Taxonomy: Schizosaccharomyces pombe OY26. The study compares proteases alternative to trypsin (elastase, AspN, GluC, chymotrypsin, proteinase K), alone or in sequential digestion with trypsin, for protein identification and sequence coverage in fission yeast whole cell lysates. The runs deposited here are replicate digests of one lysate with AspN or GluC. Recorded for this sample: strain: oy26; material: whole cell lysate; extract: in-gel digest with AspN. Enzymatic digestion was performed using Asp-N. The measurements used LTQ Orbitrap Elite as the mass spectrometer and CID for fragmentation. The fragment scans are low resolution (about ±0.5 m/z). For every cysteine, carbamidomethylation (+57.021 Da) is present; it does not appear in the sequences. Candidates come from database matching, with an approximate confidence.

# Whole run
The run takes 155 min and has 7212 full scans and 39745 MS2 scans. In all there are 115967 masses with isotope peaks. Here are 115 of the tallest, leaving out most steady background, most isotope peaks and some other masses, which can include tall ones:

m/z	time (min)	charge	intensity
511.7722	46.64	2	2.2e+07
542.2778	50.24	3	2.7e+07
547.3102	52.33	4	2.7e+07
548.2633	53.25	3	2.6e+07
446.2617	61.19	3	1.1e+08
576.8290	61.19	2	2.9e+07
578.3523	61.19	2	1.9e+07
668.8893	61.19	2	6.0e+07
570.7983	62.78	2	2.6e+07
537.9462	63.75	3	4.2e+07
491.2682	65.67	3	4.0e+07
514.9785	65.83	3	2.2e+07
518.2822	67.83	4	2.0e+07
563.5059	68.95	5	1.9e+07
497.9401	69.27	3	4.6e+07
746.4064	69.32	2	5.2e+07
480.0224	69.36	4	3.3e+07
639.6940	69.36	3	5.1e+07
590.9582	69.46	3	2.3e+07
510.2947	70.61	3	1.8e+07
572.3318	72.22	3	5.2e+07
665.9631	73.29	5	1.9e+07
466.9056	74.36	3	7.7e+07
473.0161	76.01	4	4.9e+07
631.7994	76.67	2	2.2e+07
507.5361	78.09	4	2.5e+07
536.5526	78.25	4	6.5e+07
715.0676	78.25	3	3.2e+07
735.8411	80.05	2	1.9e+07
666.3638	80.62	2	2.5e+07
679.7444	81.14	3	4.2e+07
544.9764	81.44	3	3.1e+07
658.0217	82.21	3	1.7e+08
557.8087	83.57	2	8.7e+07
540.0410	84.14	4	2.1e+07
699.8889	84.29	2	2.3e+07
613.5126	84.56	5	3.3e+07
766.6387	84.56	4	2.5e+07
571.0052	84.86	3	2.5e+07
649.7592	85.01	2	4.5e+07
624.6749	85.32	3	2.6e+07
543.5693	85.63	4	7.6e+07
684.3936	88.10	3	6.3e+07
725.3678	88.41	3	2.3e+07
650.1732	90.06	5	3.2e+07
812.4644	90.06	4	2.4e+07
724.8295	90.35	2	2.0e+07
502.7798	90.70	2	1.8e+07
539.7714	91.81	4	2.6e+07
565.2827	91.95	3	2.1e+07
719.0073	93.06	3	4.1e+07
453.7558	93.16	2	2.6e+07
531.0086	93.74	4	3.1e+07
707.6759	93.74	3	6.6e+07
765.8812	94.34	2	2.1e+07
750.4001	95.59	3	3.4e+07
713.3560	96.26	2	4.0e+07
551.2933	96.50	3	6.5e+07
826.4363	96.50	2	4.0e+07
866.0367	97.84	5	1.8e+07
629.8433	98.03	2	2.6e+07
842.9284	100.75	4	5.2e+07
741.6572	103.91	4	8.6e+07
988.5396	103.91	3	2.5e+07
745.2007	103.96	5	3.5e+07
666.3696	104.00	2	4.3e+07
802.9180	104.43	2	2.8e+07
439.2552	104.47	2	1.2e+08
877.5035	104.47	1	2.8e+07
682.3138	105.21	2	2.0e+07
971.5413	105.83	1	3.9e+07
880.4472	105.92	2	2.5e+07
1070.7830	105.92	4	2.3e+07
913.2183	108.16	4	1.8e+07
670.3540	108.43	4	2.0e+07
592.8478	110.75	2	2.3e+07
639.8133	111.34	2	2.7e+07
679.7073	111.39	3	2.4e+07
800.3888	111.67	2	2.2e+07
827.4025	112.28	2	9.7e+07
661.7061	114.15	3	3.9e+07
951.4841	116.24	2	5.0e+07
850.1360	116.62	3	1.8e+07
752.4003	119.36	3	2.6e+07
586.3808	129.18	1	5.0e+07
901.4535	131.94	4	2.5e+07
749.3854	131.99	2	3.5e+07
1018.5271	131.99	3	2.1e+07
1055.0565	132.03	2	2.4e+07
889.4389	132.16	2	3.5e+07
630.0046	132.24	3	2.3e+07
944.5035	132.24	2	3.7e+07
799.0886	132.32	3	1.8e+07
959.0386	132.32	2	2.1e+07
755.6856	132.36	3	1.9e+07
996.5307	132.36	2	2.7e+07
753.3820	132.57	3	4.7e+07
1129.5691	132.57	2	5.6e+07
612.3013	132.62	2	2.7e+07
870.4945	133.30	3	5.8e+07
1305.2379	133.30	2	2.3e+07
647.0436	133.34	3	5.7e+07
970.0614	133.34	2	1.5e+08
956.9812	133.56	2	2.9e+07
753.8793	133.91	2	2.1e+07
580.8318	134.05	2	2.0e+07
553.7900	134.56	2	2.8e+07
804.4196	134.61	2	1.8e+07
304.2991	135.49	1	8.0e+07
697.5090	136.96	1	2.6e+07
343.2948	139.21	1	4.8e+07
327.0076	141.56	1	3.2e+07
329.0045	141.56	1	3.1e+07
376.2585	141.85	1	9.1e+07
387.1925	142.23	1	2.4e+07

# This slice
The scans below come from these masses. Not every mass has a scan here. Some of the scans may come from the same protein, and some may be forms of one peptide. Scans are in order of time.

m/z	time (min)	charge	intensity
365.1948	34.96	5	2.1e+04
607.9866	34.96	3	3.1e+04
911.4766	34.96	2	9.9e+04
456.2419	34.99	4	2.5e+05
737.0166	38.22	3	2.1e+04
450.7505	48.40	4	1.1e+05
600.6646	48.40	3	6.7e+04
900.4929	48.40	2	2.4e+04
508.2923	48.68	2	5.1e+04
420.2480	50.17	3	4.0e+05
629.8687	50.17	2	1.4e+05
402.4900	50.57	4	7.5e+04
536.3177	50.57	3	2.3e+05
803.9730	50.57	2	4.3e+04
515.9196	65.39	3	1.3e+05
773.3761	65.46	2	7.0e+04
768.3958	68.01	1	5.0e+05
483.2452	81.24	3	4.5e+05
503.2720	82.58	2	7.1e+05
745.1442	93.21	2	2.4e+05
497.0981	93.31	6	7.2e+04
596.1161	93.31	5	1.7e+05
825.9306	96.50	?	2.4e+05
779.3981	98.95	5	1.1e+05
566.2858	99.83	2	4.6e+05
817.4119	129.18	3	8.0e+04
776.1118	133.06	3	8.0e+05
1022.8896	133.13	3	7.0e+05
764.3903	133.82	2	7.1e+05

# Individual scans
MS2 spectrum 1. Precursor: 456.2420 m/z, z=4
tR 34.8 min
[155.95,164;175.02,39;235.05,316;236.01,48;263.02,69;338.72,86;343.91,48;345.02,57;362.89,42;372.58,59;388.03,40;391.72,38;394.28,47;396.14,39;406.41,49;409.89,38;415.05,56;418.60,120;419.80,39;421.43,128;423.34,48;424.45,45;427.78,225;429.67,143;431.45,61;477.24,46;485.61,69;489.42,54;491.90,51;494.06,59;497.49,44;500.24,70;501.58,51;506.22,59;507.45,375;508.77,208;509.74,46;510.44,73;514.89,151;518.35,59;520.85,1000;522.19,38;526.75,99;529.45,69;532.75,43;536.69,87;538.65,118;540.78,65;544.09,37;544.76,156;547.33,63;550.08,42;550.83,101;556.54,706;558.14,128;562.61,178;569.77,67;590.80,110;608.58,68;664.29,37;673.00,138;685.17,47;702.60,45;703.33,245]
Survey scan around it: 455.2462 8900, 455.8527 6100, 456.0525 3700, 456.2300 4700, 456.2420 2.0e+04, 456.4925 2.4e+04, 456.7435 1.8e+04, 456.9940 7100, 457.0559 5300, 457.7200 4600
Suggested sequence: DFSKETTTASKRVSKH
Probability correct: 99%
Protein: Meiotically up-regulated protein C8C9.04 (SPAC8C9.04, O14273)
Peak assignments: {"y1": 155.95, "a2": 235.05, "b2": 263.02, "y9³⁺": 338.72, "y7²⁺": 421.43, "y9²⁺": 507.45, "y14³⁺": 520.85, "b15³⁺": 556.54, "y10²⁺": 558.14, "y12²⁺": 673.00}

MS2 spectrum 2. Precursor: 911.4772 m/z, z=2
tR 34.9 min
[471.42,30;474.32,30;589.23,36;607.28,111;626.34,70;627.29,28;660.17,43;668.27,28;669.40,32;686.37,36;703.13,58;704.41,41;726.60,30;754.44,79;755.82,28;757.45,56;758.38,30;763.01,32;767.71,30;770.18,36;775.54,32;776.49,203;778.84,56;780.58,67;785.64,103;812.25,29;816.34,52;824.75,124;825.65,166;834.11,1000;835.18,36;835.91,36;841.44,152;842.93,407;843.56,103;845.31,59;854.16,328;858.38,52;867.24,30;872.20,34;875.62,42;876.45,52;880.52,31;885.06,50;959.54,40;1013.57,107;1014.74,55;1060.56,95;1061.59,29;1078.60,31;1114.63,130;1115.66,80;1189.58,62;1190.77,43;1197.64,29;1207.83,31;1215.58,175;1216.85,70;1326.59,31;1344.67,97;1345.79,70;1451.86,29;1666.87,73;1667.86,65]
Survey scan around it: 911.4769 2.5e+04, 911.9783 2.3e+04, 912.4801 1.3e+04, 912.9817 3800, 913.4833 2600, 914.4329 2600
Suggested sequence: DFSKETTTASKRVSKH
Probability correct: 99%
Protein: Meiotically up-regulated protein C8C9.04 (SPAC8C9.04, O14273)
Peak assignments: {"b5-H2O": 589.23, "b5": 607.28, "y5": 626.34, "y5 13C": 627.29, "y6": 754.44, "y14²⁺": 780.58, "b15²⁺": 834.11, "y7": 841.44, "y15²⁺": 854.16, "y9": 1013.57, "y9 13C": 1014.74, "y10": 1114.63, "y10 13C": 1115.66, "y11-H2O": 1197.64, "y11": 1215.58, "y12": 1344.67, "y12 13C": 1345.79, "b13": 1451.86, "b15": 1666.87, "b15 13C": 1667.86}

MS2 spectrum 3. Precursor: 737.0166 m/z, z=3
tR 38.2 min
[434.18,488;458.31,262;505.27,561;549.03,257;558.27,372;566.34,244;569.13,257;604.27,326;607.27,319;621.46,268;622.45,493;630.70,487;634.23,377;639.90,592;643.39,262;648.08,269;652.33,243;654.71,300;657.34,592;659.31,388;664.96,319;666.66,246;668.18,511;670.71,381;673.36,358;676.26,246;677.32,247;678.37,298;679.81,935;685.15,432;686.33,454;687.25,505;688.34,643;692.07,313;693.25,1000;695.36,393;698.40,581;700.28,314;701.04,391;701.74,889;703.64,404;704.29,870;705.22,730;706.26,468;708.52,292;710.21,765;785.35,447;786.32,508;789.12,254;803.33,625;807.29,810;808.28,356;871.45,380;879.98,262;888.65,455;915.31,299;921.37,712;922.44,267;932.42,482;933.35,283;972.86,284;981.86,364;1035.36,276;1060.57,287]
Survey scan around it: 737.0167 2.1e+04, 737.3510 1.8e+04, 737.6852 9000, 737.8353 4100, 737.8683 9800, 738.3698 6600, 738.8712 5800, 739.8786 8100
Suggested sequence: DSKSTNAVEQNNNSSQASVTK
Probability correct: 99%
Protein: Meiotically up-regulated protein C8C9.04 (SPAC8C9.04, O14273)
Peak assignments: {"y4": 434.18, "y5": 505.27, "y11-H2O²⁺": 566.34, "a7": 676.26, "b13²⁺": 701.74, "b7": 704.29, "y15²⁺ or b15²⁺": 789.12, "b8": 803.33, "y8": 807.29, "y8 13C": 808.28, "b17²⁺": 888.65, "b9-NH3": 915.31, "y9": 921.37, "y9 13C": 922.44, "b9": 932.42, "b9 13C": 933.35, "b19-NH3²⁺ or b19-H2O²⁺": 972.86, "b19²⁺": 981.86, "y10": 1035.36, "b10": 1060.57}

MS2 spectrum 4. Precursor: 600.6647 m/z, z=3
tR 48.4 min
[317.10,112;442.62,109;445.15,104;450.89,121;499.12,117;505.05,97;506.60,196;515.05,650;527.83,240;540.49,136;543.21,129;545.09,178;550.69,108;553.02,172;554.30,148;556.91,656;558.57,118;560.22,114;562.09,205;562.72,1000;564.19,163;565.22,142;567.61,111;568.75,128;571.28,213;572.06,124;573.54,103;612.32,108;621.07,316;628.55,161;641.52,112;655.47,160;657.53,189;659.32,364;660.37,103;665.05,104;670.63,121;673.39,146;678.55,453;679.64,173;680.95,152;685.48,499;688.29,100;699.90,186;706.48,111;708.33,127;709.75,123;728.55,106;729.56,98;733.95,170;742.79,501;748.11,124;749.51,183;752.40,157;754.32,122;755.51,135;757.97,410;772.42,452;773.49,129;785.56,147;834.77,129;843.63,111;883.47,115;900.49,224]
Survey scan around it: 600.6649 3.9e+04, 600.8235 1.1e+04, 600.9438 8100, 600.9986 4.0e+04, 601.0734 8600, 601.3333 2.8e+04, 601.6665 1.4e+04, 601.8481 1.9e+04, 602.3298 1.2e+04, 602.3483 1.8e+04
Suggested sequence: DAMRAKVQKLVDKPSN
Probability correct: 99%
Protein: Protein hob3 (hob3, Q9UUM7)
Peak assignments: {"y3": 317.10, "y4": 445.15, "y8²⁺ or b8²⁺": 450.89, "y9²⁺ or b9²⁺": 515.05, "y5-NH3": 543.21, "b15³⁺": 556.91, "y5": 560.22, "b10²⁺": 571.28, "b11²⁺": 621.07, "y11²⁺": 628.55, "y6": 659.32, "y6 13C": 660.37, "b6": 673.39, "b12²⁺": 678.55, "b13²⁺": 742.79, "y7 or b7": 772.42, "y8 or b8": 900.49}

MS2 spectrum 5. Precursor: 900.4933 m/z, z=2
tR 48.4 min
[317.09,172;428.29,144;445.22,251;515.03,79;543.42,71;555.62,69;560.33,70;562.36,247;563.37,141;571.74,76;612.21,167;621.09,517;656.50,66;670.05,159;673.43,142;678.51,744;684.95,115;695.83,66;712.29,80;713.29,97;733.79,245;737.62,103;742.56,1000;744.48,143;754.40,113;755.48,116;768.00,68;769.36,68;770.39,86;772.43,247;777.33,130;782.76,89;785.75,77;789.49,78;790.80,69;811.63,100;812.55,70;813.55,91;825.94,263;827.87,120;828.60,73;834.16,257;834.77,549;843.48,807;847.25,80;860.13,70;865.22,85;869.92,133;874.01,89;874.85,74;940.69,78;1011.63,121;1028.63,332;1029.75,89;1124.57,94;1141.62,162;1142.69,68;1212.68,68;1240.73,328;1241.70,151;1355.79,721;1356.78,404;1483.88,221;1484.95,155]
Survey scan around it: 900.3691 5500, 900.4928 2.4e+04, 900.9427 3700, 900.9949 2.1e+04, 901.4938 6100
The same neutral mass as scan 4, at another charge and at about the same time. Shared peaks include scan 4's b6, b11²⁺, b12²⁺, y3, y4 and y5.
Suggested sequence: DAMRAKVQKLVDKPSN
Probability correct: 99%
Protein: Protein hob3 (hob3, Q9UUM7)
Peak assignments: {"y3": 317.09, "y4-NH3": 428.29, "y4": 445.22, "y5": 560.33, "b11²⁺": 621.09, "b6-NH3": 656.50, "b6": 673.43, "b12²⁺": 678.51, "a7": 744.48, "b7-H2O or y7-H2O": 754.40, "b7-NH3 or y7-NH3": 755.48, "b7 or y7": 772.43, "y15-H2O²⁺": 834.16, "b15²⁺": 834.77, "y15²⁺": 843.48, "b9-NH3 or y9-NH3": 1011.63, "y9": 1028.63, "y9 13C": 1029.75, "b10-NH3": 1124.57, "b10": 1141.62, "b10 13C": 1142.69, "a11": 1212.68, "b11": 1240.73, "b11 13C": 1241.70, "b12": 1355.79, "b12 13C": 1356.78, "b13": 1483.88, "b13 13C": 1484.95}

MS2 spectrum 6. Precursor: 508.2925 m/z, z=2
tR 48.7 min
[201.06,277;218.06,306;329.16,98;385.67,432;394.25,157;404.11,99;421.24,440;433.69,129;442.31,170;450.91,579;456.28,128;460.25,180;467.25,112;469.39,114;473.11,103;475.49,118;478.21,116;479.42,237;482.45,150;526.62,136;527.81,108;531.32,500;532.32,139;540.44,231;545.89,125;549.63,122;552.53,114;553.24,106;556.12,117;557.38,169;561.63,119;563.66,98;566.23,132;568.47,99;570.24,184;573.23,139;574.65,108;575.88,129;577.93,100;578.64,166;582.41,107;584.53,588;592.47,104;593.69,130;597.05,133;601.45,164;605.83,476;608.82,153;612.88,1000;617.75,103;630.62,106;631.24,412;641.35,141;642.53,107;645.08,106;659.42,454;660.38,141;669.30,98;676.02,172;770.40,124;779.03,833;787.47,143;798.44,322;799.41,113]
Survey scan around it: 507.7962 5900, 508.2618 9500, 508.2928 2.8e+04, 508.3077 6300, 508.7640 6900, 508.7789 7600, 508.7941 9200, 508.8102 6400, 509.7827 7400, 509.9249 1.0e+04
Suggested sequence: DLQKALEAK
Probability correct: 99%
Protein: Multistep phosphorelay regulator 1 (mpr1, O94321)
Peak assignments: {"a2 or y2-NH3": 201.06, "y2": 218.06, "a3 or y3-H2O": 329.16, "y7²⁺": 394.25, "y8²⁺": 450.91, "y4": 460.25, "b4-H2O": 467.25, "y5": 531.32, "y5 13C": 532.32, "y6": 659.42, "y6 13C": 660.38, "y7-NH3 or a7": 770.40, "y7": 787.47, "b7": 798.44, "b7 13C": 799.41}

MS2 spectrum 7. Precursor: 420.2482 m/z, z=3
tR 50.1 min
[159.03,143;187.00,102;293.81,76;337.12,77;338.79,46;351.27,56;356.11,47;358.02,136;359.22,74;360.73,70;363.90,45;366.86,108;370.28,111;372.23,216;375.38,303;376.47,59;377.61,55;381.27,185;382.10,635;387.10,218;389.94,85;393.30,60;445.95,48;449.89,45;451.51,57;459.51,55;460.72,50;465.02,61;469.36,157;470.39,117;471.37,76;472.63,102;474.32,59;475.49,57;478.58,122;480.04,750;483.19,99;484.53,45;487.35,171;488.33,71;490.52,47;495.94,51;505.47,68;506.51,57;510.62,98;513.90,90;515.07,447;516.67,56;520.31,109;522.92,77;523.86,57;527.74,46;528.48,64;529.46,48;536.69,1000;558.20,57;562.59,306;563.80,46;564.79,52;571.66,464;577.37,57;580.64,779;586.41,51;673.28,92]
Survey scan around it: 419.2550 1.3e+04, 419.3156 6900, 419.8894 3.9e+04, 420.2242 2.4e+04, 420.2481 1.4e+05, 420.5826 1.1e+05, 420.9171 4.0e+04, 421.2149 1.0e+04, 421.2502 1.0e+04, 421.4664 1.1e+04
Against scan 4, this peptide measures about 541.25 Da lighter. Shared peaks include that scan's b6 and b10²⁺. Moved by the same mass, divided by the ion's charge: scan 4's y11²⁺ to 358.02 (y6²⁺ here).
Suggested sequence: DAMRAKVQKLV
Probability correct: 99%
Protein: Protein hob3 (hob3, Q9UUM7)
Peak assignments: {"a2": 159.03, "b2": 187.00, "y6²⁺": 358.02, "y10³⁺": 382.10, "b7²⁺": 387.10, "y7²⁺": 393.30, "y4-H2O": 469.36, "y4": 487.35, "y4 13C": 488.33, "b9²⁺": 515.07, "y9²⁺": 536.69, "b10²⁺": 571.66, "y5": 586.41, "b6": 673.28}

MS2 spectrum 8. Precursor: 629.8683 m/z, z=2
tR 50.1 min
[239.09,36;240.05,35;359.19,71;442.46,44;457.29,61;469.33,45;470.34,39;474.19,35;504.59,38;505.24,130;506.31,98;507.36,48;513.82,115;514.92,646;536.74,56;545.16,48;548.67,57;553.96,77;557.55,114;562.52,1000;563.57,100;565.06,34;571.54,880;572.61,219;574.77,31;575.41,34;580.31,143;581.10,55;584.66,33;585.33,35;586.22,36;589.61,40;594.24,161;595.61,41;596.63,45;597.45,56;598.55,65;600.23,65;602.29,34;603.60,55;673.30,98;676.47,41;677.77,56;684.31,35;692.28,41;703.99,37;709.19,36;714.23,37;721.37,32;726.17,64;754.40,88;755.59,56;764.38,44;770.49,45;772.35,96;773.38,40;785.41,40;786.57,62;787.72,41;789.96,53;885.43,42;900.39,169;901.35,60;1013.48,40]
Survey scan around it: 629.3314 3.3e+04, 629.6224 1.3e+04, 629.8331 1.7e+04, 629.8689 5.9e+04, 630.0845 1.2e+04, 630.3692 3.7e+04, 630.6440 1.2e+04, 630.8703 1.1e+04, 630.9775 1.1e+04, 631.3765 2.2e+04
The same neutral mass as scan 7, in a different charge state and at about the same time. The peaks in common include scan 7's b6, b9²⁺, b10²⁺ and y5.
Suggested sequence: DAMRAKVQKLV
Probability correct: 99%
Protein: Protein hob3 (hob3, Q9UUM7)
Peak assignments: {"y3": 359.19, "y4-H2O": 469.33, "b4": 474.19, "b9²⁺": 514.92, "b5": 545.16, "b10-H2O²⁺": 562.52, "b10²⁺": 571.54, "y5": 586.22, "b6": 673.30, "b7-H2O": 754.40, "b7": 772.35, "b7 13C": 773.38, "y7": 785.41, "b8": 900.39, "b8 13C": 901.35}

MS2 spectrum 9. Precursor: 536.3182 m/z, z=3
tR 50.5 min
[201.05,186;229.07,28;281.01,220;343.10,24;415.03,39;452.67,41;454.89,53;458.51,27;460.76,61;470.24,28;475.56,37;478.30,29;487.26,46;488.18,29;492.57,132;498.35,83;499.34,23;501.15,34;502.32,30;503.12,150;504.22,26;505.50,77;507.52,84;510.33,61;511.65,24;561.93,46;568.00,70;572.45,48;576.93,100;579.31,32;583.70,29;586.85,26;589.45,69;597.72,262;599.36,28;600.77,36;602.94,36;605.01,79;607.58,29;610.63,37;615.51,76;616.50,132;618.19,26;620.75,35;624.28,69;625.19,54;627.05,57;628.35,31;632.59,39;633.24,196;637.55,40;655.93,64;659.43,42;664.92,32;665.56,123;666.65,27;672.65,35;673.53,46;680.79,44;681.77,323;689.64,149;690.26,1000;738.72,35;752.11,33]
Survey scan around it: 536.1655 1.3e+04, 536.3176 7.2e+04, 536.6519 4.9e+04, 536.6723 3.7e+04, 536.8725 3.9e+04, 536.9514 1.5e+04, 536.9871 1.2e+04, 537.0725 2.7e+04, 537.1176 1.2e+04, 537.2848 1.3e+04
Suggested sequence: DINAAITKRNHKLL
Probability correct: 99%
Protein: Protein hob3 (hob3, Q9UUM7)
Peak assignments: {"a2": 201.05, "b2": 229.07, "b3": 343.10, "y13³⁺": 498.35, "y4": 510.33, "y10²⁺": 597.72, "y11²⁺": 633.24, "b12²⁺": 681.77, "y12²⁺": 690.26}

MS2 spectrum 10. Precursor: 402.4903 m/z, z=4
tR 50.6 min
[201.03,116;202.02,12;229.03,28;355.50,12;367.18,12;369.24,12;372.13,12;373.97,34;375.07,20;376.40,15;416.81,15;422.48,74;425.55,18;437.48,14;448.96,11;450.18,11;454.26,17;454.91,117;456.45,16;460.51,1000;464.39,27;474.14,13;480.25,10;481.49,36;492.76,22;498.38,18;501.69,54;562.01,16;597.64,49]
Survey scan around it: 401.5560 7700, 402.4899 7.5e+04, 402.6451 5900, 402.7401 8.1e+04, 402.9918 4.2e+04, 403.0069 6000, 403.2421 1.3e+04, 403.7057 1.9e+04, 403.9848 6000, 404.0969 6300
Suggested sequence: DINAAITKRNHKLL
Probability correct: 99%
Protein: Protein hob3 (hob3, Q9UUM7)
Peak assignments: {"a2": 201.03, "b2": 229.03, "y11³⁺": 422.48, "y7²⁺": 454.91, "y12³⁺": 460.51, "y10²⁺": 597.64}

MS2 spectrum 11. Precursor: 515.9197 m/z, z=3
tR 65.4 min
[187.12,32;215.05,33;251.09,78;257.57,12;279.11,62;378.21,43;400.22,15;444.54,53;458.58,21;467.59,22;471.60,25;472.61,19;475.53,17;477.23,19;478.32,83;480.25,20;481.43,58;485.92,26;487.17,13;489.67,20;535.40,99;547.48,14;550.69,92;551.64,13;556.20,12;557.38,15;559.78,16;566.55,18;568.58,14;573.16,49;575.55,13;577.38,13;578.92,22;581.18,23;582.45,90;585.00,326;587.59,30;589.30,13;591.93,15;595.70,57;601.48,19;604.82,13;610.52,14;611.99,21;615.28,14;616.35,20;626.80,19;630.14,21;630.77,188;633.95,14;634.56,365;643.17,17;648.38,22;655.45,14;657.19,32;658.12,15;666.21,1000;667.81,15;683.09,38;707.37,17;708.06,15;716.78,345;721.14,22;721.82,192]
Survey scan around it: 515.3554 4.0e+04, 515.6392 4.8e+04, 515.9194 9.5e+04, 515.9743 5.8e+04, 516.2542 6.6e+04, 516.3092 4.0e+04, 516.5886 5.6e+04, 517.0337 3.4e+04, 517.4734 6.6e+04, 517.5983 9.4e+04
Suggested sequence: DYVVAEHFAPQRN
Probability correct: 99%
Protein: Meiotically up-regulated protein C8C9.04 (SPAC8C9.04, O14273)
Peak assignments: {"a2": 251.09, "b2": 279.11, "b3": 378.21, "b8²⁺": 481.43, "y9²⁺": 535.40, "y10²⁺": 585.00, "y11²⁺": 634.56}

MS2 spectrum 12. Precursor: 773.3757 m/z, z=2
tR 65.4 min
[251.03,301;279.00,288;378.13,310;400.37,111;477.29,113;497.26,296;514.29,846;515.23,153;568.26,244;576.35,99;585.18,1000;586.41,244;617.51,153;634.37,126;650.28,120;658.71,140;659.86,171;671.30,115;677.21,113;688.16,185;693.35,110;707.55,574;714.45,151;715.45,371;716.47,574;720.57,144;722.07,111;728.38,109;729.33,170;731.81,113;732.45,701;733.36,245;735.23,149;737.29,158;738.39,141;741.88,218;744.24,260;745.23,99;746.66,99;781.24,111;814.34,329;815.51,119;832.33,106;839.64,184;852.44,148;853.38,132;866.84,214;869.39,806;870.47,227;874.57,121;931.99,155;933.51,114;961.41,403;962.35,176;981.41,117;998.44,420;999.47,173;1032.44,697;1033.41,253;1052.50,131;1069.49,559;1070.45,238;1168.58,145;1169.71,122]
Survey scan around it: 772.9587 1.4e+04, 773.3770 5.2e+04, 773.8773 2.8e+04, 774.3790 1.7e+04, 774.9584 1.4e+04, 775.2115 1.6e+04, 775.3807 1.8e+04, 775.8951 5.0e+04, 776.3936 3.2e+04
The same neutral mass as scan 11, in a different charge state and at about the same time. The peaks in common include scan 11's b2, b3 and y11²⁺.
Suggested sequence: DYVVAEHFAPQRN
Probability correct: 99%
Protein: Meiotically up-regulated protein C8C9.04 (SPAC8C9.04, O14273)
Peak assignments: {"a2": 251.03, "b2": 279.00, "b3": 378.13, "b4": 477.29, "y4-NH3": 497.26, "y4": 514.29, "y4 13C": 515.23, "y5-NH3": 568.26, "y5": 585.18, "y11²⁺": 634.37, "b6": 677.21, "b12²⁺": 707.55, "y6": 732.45, "y6 13C": 733.36, "b7": 814.34, "b7 13C": 815.51, "y7": 869.39, "y7 13C": 870.47, "b8": 961.41, "b8 13C": 962.35, "y8-NH3": 981.41, "y8": 998.44, "y8 13C": 999.47, "b9": 1032.44, "b9 13C": 1033.41, "y9-NH3": 1052.50, "y9": 1069.49, "y9 13C": 1070.45, "y10": 1168.58, "y10 13C": 1169.71}

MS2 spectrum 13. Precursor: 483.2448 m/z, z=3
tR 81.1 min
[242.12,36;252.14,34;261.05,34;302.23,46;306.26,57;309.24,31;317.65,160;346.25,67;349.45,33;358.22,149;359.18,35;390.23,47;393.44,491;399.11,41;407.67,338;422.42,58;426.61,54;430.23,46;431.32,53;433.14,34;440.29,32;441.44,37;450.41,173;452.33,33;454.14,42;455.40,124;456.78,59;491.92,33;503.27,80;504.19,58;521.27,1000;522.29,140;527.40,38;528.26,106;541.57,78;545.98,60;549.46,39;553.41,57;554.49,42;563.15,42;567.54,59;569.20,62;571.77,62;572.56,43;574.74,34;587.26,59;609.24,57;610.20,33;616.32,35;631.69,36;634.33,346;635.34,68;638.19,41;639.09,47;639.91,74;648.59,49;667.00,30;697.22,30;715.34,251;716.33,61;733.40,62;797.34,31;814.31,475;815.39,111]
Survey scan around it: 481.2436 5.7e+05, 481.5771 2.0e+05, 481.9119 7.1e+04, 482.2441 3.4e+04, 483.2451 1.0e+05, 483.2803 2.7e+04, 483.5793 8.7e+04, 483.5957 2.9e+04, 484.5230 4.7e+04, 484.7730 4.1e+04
Suggested sequence: DDKVEQVLQSMR
Probability correct: 99%
Protein: Protein hob3 (hob3, Q9UUM7)
Peak assignments: {"y5²⁺": 317.65, "b6²⁺ or y6-H2O²⁺": 358.22, "b7²⁺": 407.67, "b8-H2O²⁺": 455.40, "y4-H2O": 503.27, "y4": 521.27, "y4 13C": 522.29, "b9²⁺": 528.26, "b5": 587.26, "y5-H2O": 616.32, "y5": 634.33, "y5 13C": 635.34, "b6": 715.34, "y6": 733.40, "b7": 814.31, "b7 13C": 815.39}

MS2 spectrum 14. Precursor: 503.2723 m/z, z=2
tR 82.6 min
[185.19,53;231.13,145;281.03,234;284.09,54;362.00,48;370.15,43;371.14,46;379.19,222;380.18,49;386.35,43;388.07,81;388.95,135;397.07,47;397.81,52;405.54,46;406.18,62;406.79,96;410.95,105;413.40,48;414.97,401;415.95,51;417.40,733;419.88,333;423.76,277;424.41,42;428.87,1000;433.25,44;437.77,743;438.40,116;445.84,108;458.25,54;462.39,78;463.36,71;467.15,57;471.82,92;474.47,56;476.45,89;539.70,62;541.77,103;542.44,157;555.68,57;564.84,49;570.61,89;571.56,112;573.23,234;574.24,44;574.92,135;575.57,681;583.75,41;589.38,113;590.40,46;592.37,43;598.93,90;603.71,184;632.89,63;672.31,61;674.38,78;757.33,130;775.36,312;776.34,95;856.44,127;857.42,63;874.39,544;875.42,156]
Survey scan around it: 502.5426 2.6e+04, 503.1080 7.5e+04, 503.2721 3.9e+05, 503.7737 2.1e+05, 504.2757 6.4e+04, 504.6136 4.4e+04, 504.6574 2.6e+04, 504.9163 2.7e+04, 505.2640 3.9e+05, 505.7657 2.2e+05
Suggested sequence: DGPFRTTVL
Probability correct: 99%
Protein: Protein hob3 (hob3, Q9UUM7)
Peak assignments: {"y2": 231.13, "y7²⁺": 417.40, "y4": 433.25, "b8²⁺": 437.77, "y8²⁺": 445.84, "b5": 573.23, "b5 13C": 574.24, "y5": 589.38, "y5 13C": 590.40, "b6": 674.38, "b7-H2O": 757.33, "b7": 775.36, "b7 13C": 776.34, "b8-H2O": 856.44, "b8": 874.39, "b8 13C": 875.42}

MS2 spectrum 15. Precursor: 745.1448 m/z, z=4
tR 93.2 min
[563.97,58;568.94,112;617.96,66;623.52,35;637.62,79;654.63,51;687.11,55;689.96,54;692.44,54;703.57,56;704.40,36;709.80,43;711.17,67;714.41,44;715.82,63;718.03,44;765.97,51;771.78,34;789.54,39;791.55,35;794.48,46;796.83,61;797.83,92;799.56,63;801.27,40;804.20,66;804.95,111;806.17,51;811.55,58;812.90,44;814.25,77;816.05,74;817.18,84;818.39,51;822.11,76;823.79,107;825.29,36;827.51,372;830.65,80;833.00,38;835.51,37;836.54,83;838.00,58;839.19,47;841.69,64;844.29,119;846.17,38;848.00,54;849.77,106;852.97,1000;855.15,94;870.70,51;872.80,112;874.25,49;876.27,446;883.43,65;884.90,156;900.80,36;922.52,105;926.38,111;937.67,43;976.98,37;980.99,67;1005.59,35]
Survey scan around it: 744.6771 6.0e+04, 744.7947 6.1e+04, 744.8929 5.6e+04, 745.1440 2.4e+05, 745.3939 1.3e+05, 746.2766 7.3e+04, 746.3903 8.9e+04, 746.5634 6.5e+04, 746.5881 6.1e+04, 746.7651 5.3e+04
Suggested sequence: DPISRFCSYFPDINAAITKRNHKLL as its M+1 isotope
Probability correct: 80%
Protein: Protein hob3 (hob3, Q9UUM7), if the peptide is right
Peak assignments: {"y15³⁺": 568.94, "y15²⁺": 852.97, "b7": 876.27, "y23³⁺": 922.52, "y16²⁺": 926.38}

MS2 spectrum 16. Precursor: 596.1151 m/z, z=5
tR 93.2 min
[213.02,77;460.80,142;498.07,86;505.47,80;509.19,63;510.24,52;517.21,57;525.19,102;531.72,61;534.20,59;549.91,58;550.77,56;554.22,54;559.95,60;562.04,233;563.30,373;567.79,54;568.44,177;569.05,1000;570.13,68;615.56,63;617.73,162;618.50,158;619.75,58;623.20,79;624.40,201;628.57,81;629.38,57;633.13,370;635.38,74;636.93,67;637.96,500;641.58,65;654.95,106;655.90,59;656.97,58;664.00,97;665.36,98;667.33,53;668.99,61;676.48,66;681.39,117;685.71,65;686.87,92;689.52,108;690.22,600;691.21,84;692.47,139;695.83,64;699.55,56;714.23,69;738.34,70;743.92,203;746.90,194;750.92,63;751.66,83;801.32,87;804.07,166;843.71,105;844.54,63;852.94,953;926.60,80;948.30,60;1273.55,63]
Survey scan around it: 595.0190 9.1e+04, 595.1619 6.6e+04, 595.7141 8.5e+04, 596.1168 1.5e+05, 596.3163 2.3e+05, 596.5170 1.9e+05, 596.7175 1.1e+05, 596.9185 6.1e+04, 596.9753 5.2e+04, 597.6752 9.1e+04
Against scan 9, the neutral mass is about 1369.61 Da heavier. Shared peaks include scan 9's y11²⁺, y12²⁺ and y13³⁺.
Suggested sequence: DPISRFCSYFPDINAAITKRNHKLL
Probability correct: 99%
Protein: Protein hob3 (hob3, Q9UUM7)
Peak assignments: {"b2": 213.02, "y13³⁺": 498.07, "y8²⁺": 505.47, "y9²⁺": 562.04, "y15³⁺ or b5": 569.05, "y16³⁺": 617.73, "y5": 624.40, "y11²⁺": 633.13, "y12-NH3²⁺ or y12-H2O²⁺": 681.39, "y12²⁺": 690.22, "y13²⁺": 746.90, "y14²⁺": 804.07, "y15-H2O²⁺": 843.71, "y15²⁺": 852.94, "b10": 1273.55}

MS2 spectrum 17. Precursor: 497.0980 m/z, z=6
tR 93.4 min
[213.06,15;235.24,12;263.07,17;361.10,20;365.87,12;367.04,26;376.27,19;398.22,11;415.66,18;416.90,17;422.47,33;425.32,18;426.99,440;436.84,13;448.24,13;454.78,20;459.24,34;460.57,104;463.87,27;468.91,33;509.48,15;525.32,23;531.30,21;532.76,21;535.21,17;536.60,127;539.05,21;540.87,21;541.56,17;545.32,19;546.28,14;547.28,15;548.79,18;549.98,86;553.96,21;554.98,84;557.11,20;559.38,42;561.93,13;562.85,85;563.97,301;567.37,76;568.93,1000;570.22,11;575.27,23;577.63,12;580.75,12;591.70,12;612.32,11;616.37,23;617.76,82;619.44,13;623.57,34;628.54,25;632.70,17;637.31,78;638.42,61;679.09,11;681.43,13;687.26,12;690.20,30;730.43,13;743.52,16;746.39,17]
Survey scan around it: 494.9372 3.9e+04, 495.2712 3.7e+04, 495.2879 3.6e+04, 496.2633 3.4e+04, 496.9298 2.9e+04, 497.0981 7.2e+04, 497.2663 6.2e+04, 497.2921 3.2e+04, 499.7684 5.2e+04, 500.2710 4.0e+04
Suggested sequence: DPISRFCSYFPDINAAITKRNHKLL as its M+1 isotope
Probability correct: 90%
Protein: Protein hob3 (hob3, Q9UUM7)
Peak assignments: {"y12³⁺": 460.57, "y14³⁺": 536.60, "b9-H2O²⁺": 554.98, "y15-H2O³⁺": 562.85, "b9²⁺": 563.97, "y15³⁺": 568.93, "y16³⁺": 617.76, "b10²⁺": 637.31, "y12²⁺": 690.20}

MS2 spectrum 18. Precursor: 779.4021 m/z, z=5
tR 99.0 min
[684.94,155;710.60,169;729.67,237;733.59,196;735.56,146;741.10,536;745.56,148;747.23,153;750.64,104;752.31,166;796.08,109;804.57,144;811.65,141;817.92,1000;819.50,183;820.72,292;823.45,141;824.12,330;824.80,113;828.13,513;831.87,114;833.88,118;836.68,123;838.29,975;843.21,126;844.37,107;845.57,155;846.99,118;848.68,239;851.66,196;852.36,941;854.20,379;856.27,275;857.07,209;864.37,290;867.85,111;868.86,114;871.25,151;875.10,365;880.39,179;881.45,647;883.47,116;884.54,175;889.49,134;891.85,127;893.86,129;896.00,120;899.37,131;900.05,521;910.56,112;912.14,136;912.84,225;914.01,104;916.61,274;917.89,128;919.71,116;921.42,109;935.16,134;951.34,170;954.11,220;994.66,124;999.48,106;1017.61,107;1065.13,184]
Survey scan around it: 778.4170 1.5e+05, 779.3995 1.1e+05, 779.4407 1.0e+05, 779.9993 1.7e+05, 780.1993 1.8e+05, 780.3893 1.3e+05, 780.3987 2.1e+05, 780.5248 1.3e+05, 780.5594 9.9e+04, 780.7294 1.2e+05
Suggested sequence: no confident match

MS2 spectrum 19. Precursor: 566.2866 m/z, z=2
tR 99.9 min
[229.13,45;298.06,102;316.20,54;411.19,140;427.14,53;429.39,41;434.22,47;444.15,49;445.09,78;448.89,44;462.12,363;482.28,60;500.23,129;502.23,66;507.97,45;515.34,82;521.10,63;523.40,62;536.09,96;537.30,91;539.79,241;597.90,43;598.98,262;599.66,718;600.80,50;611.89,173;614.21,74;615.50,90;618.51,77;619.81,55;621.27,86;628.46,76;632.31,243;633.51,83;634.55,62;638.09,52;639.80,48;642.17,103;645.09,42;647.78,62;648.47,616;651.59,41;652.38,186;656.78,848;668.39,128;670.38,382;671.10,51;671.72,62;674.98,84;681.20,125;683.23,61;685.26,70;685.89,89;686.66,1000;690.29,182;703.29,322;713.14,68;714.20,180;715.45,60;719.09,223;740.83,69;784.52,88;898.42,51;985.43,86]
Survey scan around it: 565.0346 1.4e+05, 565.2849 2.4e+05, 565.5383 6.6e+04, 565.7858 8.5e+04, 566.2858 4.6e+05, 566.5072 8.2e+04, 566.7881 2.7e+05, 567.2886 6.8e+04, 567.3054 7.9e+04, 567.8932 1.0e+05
Suggested sequence: DLSIAGLNNSQ
Probability correct: 99%
Protein: Protein hob3 (hob3, Q9UUM7)
Peak assignments: {"b2": 229.13, "b3-H2O": 298.06, "b3": 316.20, "b4-H2O": 411.19, "y4-H2O": 444.15, "y4-NH3": 445.09, "y4": 462.12, "b5-H2O": 482.28, "b5": 500.23, "y6-H2O": 614.21, "y6": 632.31, "y6 13C": 633.51, "b7-H2O": 652.38, "b7": 670.38, "y7-H2O": 685.26, "y7": 703.29, "b8": 784.52, "b9": 898.42, "b10": 985.43}

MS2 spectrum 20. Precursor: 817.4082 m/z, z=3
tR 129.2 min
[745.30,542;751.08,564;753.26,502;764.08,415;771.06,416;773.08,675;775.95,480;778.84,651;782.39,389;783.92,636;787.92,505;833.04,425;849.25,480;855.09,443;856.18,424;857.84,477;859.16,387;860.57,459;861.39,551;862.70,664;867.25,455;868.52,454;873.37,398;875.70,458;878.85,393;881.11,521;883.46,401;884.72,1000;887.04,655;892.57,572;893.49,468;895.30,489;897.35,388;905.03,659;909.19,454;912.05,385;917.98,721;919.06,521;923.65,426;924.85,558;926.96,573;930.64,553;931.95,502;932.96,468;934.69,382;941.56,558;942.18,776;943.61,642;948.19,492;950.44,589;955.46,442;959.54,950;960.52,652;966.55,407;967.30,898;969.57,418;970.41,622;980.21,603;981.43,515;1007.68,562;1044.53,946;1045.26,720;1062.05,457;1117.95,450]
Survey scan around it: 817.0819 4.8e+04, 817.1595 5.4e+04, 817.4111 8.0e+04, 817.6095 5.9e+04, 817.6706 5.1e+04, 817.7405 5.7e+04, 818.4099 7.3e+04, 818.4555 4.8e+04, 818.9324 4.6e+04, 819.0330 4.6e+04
Suggested sequence: unidentified

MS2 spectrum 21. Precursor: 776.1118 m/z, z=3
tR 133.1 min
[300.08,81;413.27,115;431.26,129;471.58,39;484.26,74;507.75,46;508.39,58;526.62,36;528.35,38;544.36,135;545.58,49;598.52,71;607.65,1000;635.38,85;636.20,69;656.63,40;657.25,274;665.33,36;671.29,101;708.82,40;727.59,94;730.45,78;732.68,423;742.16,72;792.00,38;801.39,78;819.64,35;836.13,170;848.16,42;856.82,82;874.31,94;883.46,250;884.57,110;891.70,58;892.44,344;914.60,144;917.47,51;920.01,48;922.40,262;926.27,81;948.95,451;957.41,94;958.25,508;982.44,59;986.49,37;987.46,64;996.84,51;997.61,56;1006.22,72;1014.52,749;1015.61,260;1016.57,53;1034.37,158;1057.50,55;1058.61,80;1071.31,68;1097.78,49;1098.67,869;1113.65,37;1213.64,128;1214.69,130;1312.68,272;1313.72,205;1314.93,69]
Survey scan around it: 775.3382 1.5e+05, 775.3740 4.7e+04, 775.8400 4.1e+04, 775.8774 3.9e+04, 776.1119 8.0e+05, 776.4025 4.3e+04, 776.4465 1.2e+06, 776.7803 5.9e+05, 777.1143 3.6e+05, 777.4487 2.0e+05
Suggested sequence: DALLAMEELARVPFLILGNKI
Probability correct: 99%
Protein: Small COPII coat GTPase sar1 (sar1, Q01475)
Peak assignments: {"b3": 300.08, "b4": 413.27, "y4": 431.26, "b5": 484.26, "y5": 544.36, "b11²⁺": 607.65, "y11²⁺": 635.38, "b12²⁺ or y6": 657.25, "y12²⁺": 671.29, "y13²⁺": 727.59, "b20³⁺": 732.68, "y14²⁺": 792.00, "y15²⁺": 856.82, "b16-NH3²⁺ or b16-H2O²⁺": 883.46, "b16²⁺": 892.44, "y8": 917.47, "y16²⁺": 922.40, "b17²⁺": 948.95, "y17²⁺": 957.41, "b9": 986.49, "y9-NH3": 997.61, "y9 or y18²⁺": 1014.52, "b19²⁺": 1034.37, "b10": 1057.50, "y10": 1113.65, "b11": 1213.64, "b12": 1312.68, "b12 13C": 1313.72}

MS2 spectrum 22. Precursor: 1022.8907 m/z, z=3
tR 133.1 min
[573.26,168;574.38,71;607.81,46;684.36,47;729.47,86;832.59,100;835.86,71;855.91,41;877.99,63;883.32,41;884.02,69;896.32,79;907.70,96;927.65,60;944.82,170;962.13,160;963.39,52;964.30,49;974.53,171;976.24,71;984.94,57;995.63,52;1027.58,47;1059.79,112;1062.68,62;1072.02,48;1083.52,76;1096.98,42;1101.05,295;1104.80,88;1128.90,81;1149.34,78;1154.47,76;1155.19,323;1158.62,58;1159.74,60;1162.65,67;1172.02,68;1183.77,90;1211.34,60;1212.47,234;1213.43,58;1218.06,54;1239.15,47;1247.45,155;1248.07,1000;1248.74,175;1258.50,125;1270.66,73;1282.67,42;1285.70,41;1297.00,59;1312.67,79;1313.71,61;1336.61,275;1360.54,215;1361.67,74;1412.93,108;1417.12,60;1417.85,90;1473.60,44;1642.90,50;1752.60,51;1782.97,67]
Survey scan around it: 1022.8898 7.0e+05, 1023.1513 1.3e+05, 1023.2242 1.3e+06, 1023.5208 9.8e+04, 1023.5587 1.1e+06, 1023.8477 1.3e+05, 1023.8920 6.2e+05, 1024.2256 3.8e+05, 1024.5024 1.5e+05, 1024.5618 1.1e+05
Suggested sequence: DALLAMEELARVPFLILGNKIDAPGAISE
Probability correct: 90%
Protein: Small COPII coat GTPase sar1 (sar1, Q01475)
Peak assignments: {"y6": 573.26, "y6 13C": 574.38, "y17²⁺": 877.99, "y18²⁺": 927.65, "b27³⁺": 944.82, "b22²⁺": 1212.47, "b23²⁺": 1248.07, "b12": 1312.67, "b12 13C": 1313.71, "b26²⁺": 1360.54, "b16": 1782.97}

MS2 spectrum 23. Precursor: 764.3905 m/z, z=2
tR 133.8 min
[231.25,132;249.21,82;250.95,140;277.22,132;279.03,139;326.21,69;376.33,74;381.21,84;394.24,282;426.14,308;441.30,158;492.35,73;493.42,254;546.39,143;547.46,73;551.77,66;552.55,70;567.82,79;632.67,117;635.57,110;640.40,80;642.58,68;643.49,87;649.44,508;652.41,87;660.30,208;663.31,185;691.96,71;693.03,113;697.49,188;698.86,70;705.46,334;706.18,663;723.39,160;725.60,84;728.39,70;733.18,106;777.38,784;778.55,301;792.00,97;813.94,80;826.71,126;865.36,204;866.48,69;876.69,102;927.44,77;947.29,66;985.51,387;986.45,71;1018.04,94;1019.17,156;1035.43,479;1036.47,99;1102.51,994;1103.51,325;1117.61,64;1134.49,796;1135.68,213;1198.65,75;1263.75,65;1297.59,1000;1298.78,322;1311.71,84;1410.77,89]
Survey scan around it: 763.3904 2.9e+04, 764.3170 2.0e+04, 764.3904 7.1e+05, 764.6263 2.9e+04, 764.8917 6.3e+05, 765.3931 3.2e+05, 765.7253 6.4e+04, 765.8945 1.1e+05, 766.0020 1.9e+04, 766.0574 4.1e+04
Suggested sequence: DYFPEVNGIVYLV
Probability correct: 99%
Protein: Small COPII coat GTPase sar1 (sar1, Q01475)
Peak assignments: {"y2": 231.25, "a2": 250.95, "b2": 279.03, "y3": 394.24, "b3": 426.14, "y4": 493.42, "b5": 652.41, "y6": 663.31, "y7": 777.38, "y7 13C": 778.55, "b7": 865.36, "b7 13C": 866.48, "y8": 876.69, "b9": 1035.43, "b9 13C": 1036.47, "y10": 1102.51, "y10 13C": 1103.51, "b10-NH3": 1117.61, "b10": 1134.49, "b10 13C": 1135.68, "b11": 1297.59, "b11 13C": 1298.78, "b12": 1410.77}

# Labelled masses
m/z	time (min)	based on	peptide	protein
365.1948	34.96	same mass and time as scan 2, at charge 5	DFSKETTTASKRVSKH	SPAC8C9.04
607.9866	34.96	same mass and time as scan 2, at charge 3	DFSKETTTASKRVSKH	SPAC8C9.04
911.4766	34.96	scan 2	DFSKETTTASKRVSKH	SPAC8C9.04
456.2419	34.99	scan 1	DFSKETTTASKRVSKH	SPAC8C9.04
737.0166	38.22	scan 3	DSKSTNAVEQNNNSSQASVTK	SPAC8C9.04
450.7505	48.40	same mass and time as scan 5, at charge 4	DAMRAKVQKLVDKPSN	hob3
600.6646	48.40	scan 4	DAMRAKVQKLVDKPSN	hob3
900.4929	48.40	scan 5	DAMRAKVQKLVDKPSN	hob3
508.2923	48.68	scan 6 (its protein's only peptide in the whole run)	DLQKALEAK	mpr1 (rests on one peptide)
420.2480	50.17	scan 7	DAMRAKVQKLV	hob3
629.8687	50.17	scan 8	DAMRAKVQKLV	hob3
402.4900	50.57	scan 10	DINAAITKRNHKLL	hob3
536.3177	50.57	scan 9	DINAAITKRNHKLL	hob3
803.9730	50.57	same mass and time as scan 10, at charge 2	DINAAITKRNHKLL	hob3
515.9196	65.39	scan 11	DYVVAEHFAPQRN	SPAC8C9.04
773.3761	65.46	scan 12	DYVVAEHFAPQRN	SPAC8C9.04
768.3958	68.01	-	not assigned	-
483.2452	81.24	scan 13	DDKVEQVLQSMR	hob3
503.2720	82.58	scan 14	DGPFRTTVL	hob3
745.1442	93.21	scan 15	DPISRFCSYFPDINAAITKRNHKLL as its M+1 isotope (uncertain)	hob3, if the peptide is right
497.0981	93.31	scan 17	DPISRFCSYFPDINAAITKRNHKLL as its M+1 isotope	hob3
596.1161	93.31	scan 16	DPISRFCSYFPDINAAITKRNHKLL	hob3
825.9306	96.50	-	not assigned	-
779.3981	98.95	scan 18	not assigned	-
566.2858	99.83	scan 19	DLSIAGLNNSQ	hob3
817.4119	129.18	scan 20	not assigned	-
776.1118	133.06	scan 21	DALLAMEELARVPFLILGNKI	sar1
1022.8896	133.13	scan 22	DALLAMEELARVPFLILGNKIDAPGAISE	sar1
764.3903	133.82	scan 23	DYFPEVNGIVYLV	sar1

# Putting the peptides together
- Scans 1, 2, 3, 11 and 12: 3 peptides of Meiotically up-regulated protein C8C9.04 (SPAC8C9.04, O14273). These scans cover residues 27-47, 178-190 and 459-474 of its 647 residues.
- Scans 4, 5, 7, 8, 9, 10, 13, 14, 16, 17 and 19: 7 peptides of Protein hob3 (hob3, Q9UUM7). These scans cover residues 107-140, 143-158 and 242-264 of its 264 residues. Scan 15 may belong here too.
- Scans 21, 22 and 23: 3 peptides of Small COPII coat GTPase sar1 (sar1, Q01475). These scans cover residues 83-95 and 111-139 of its 190 residues.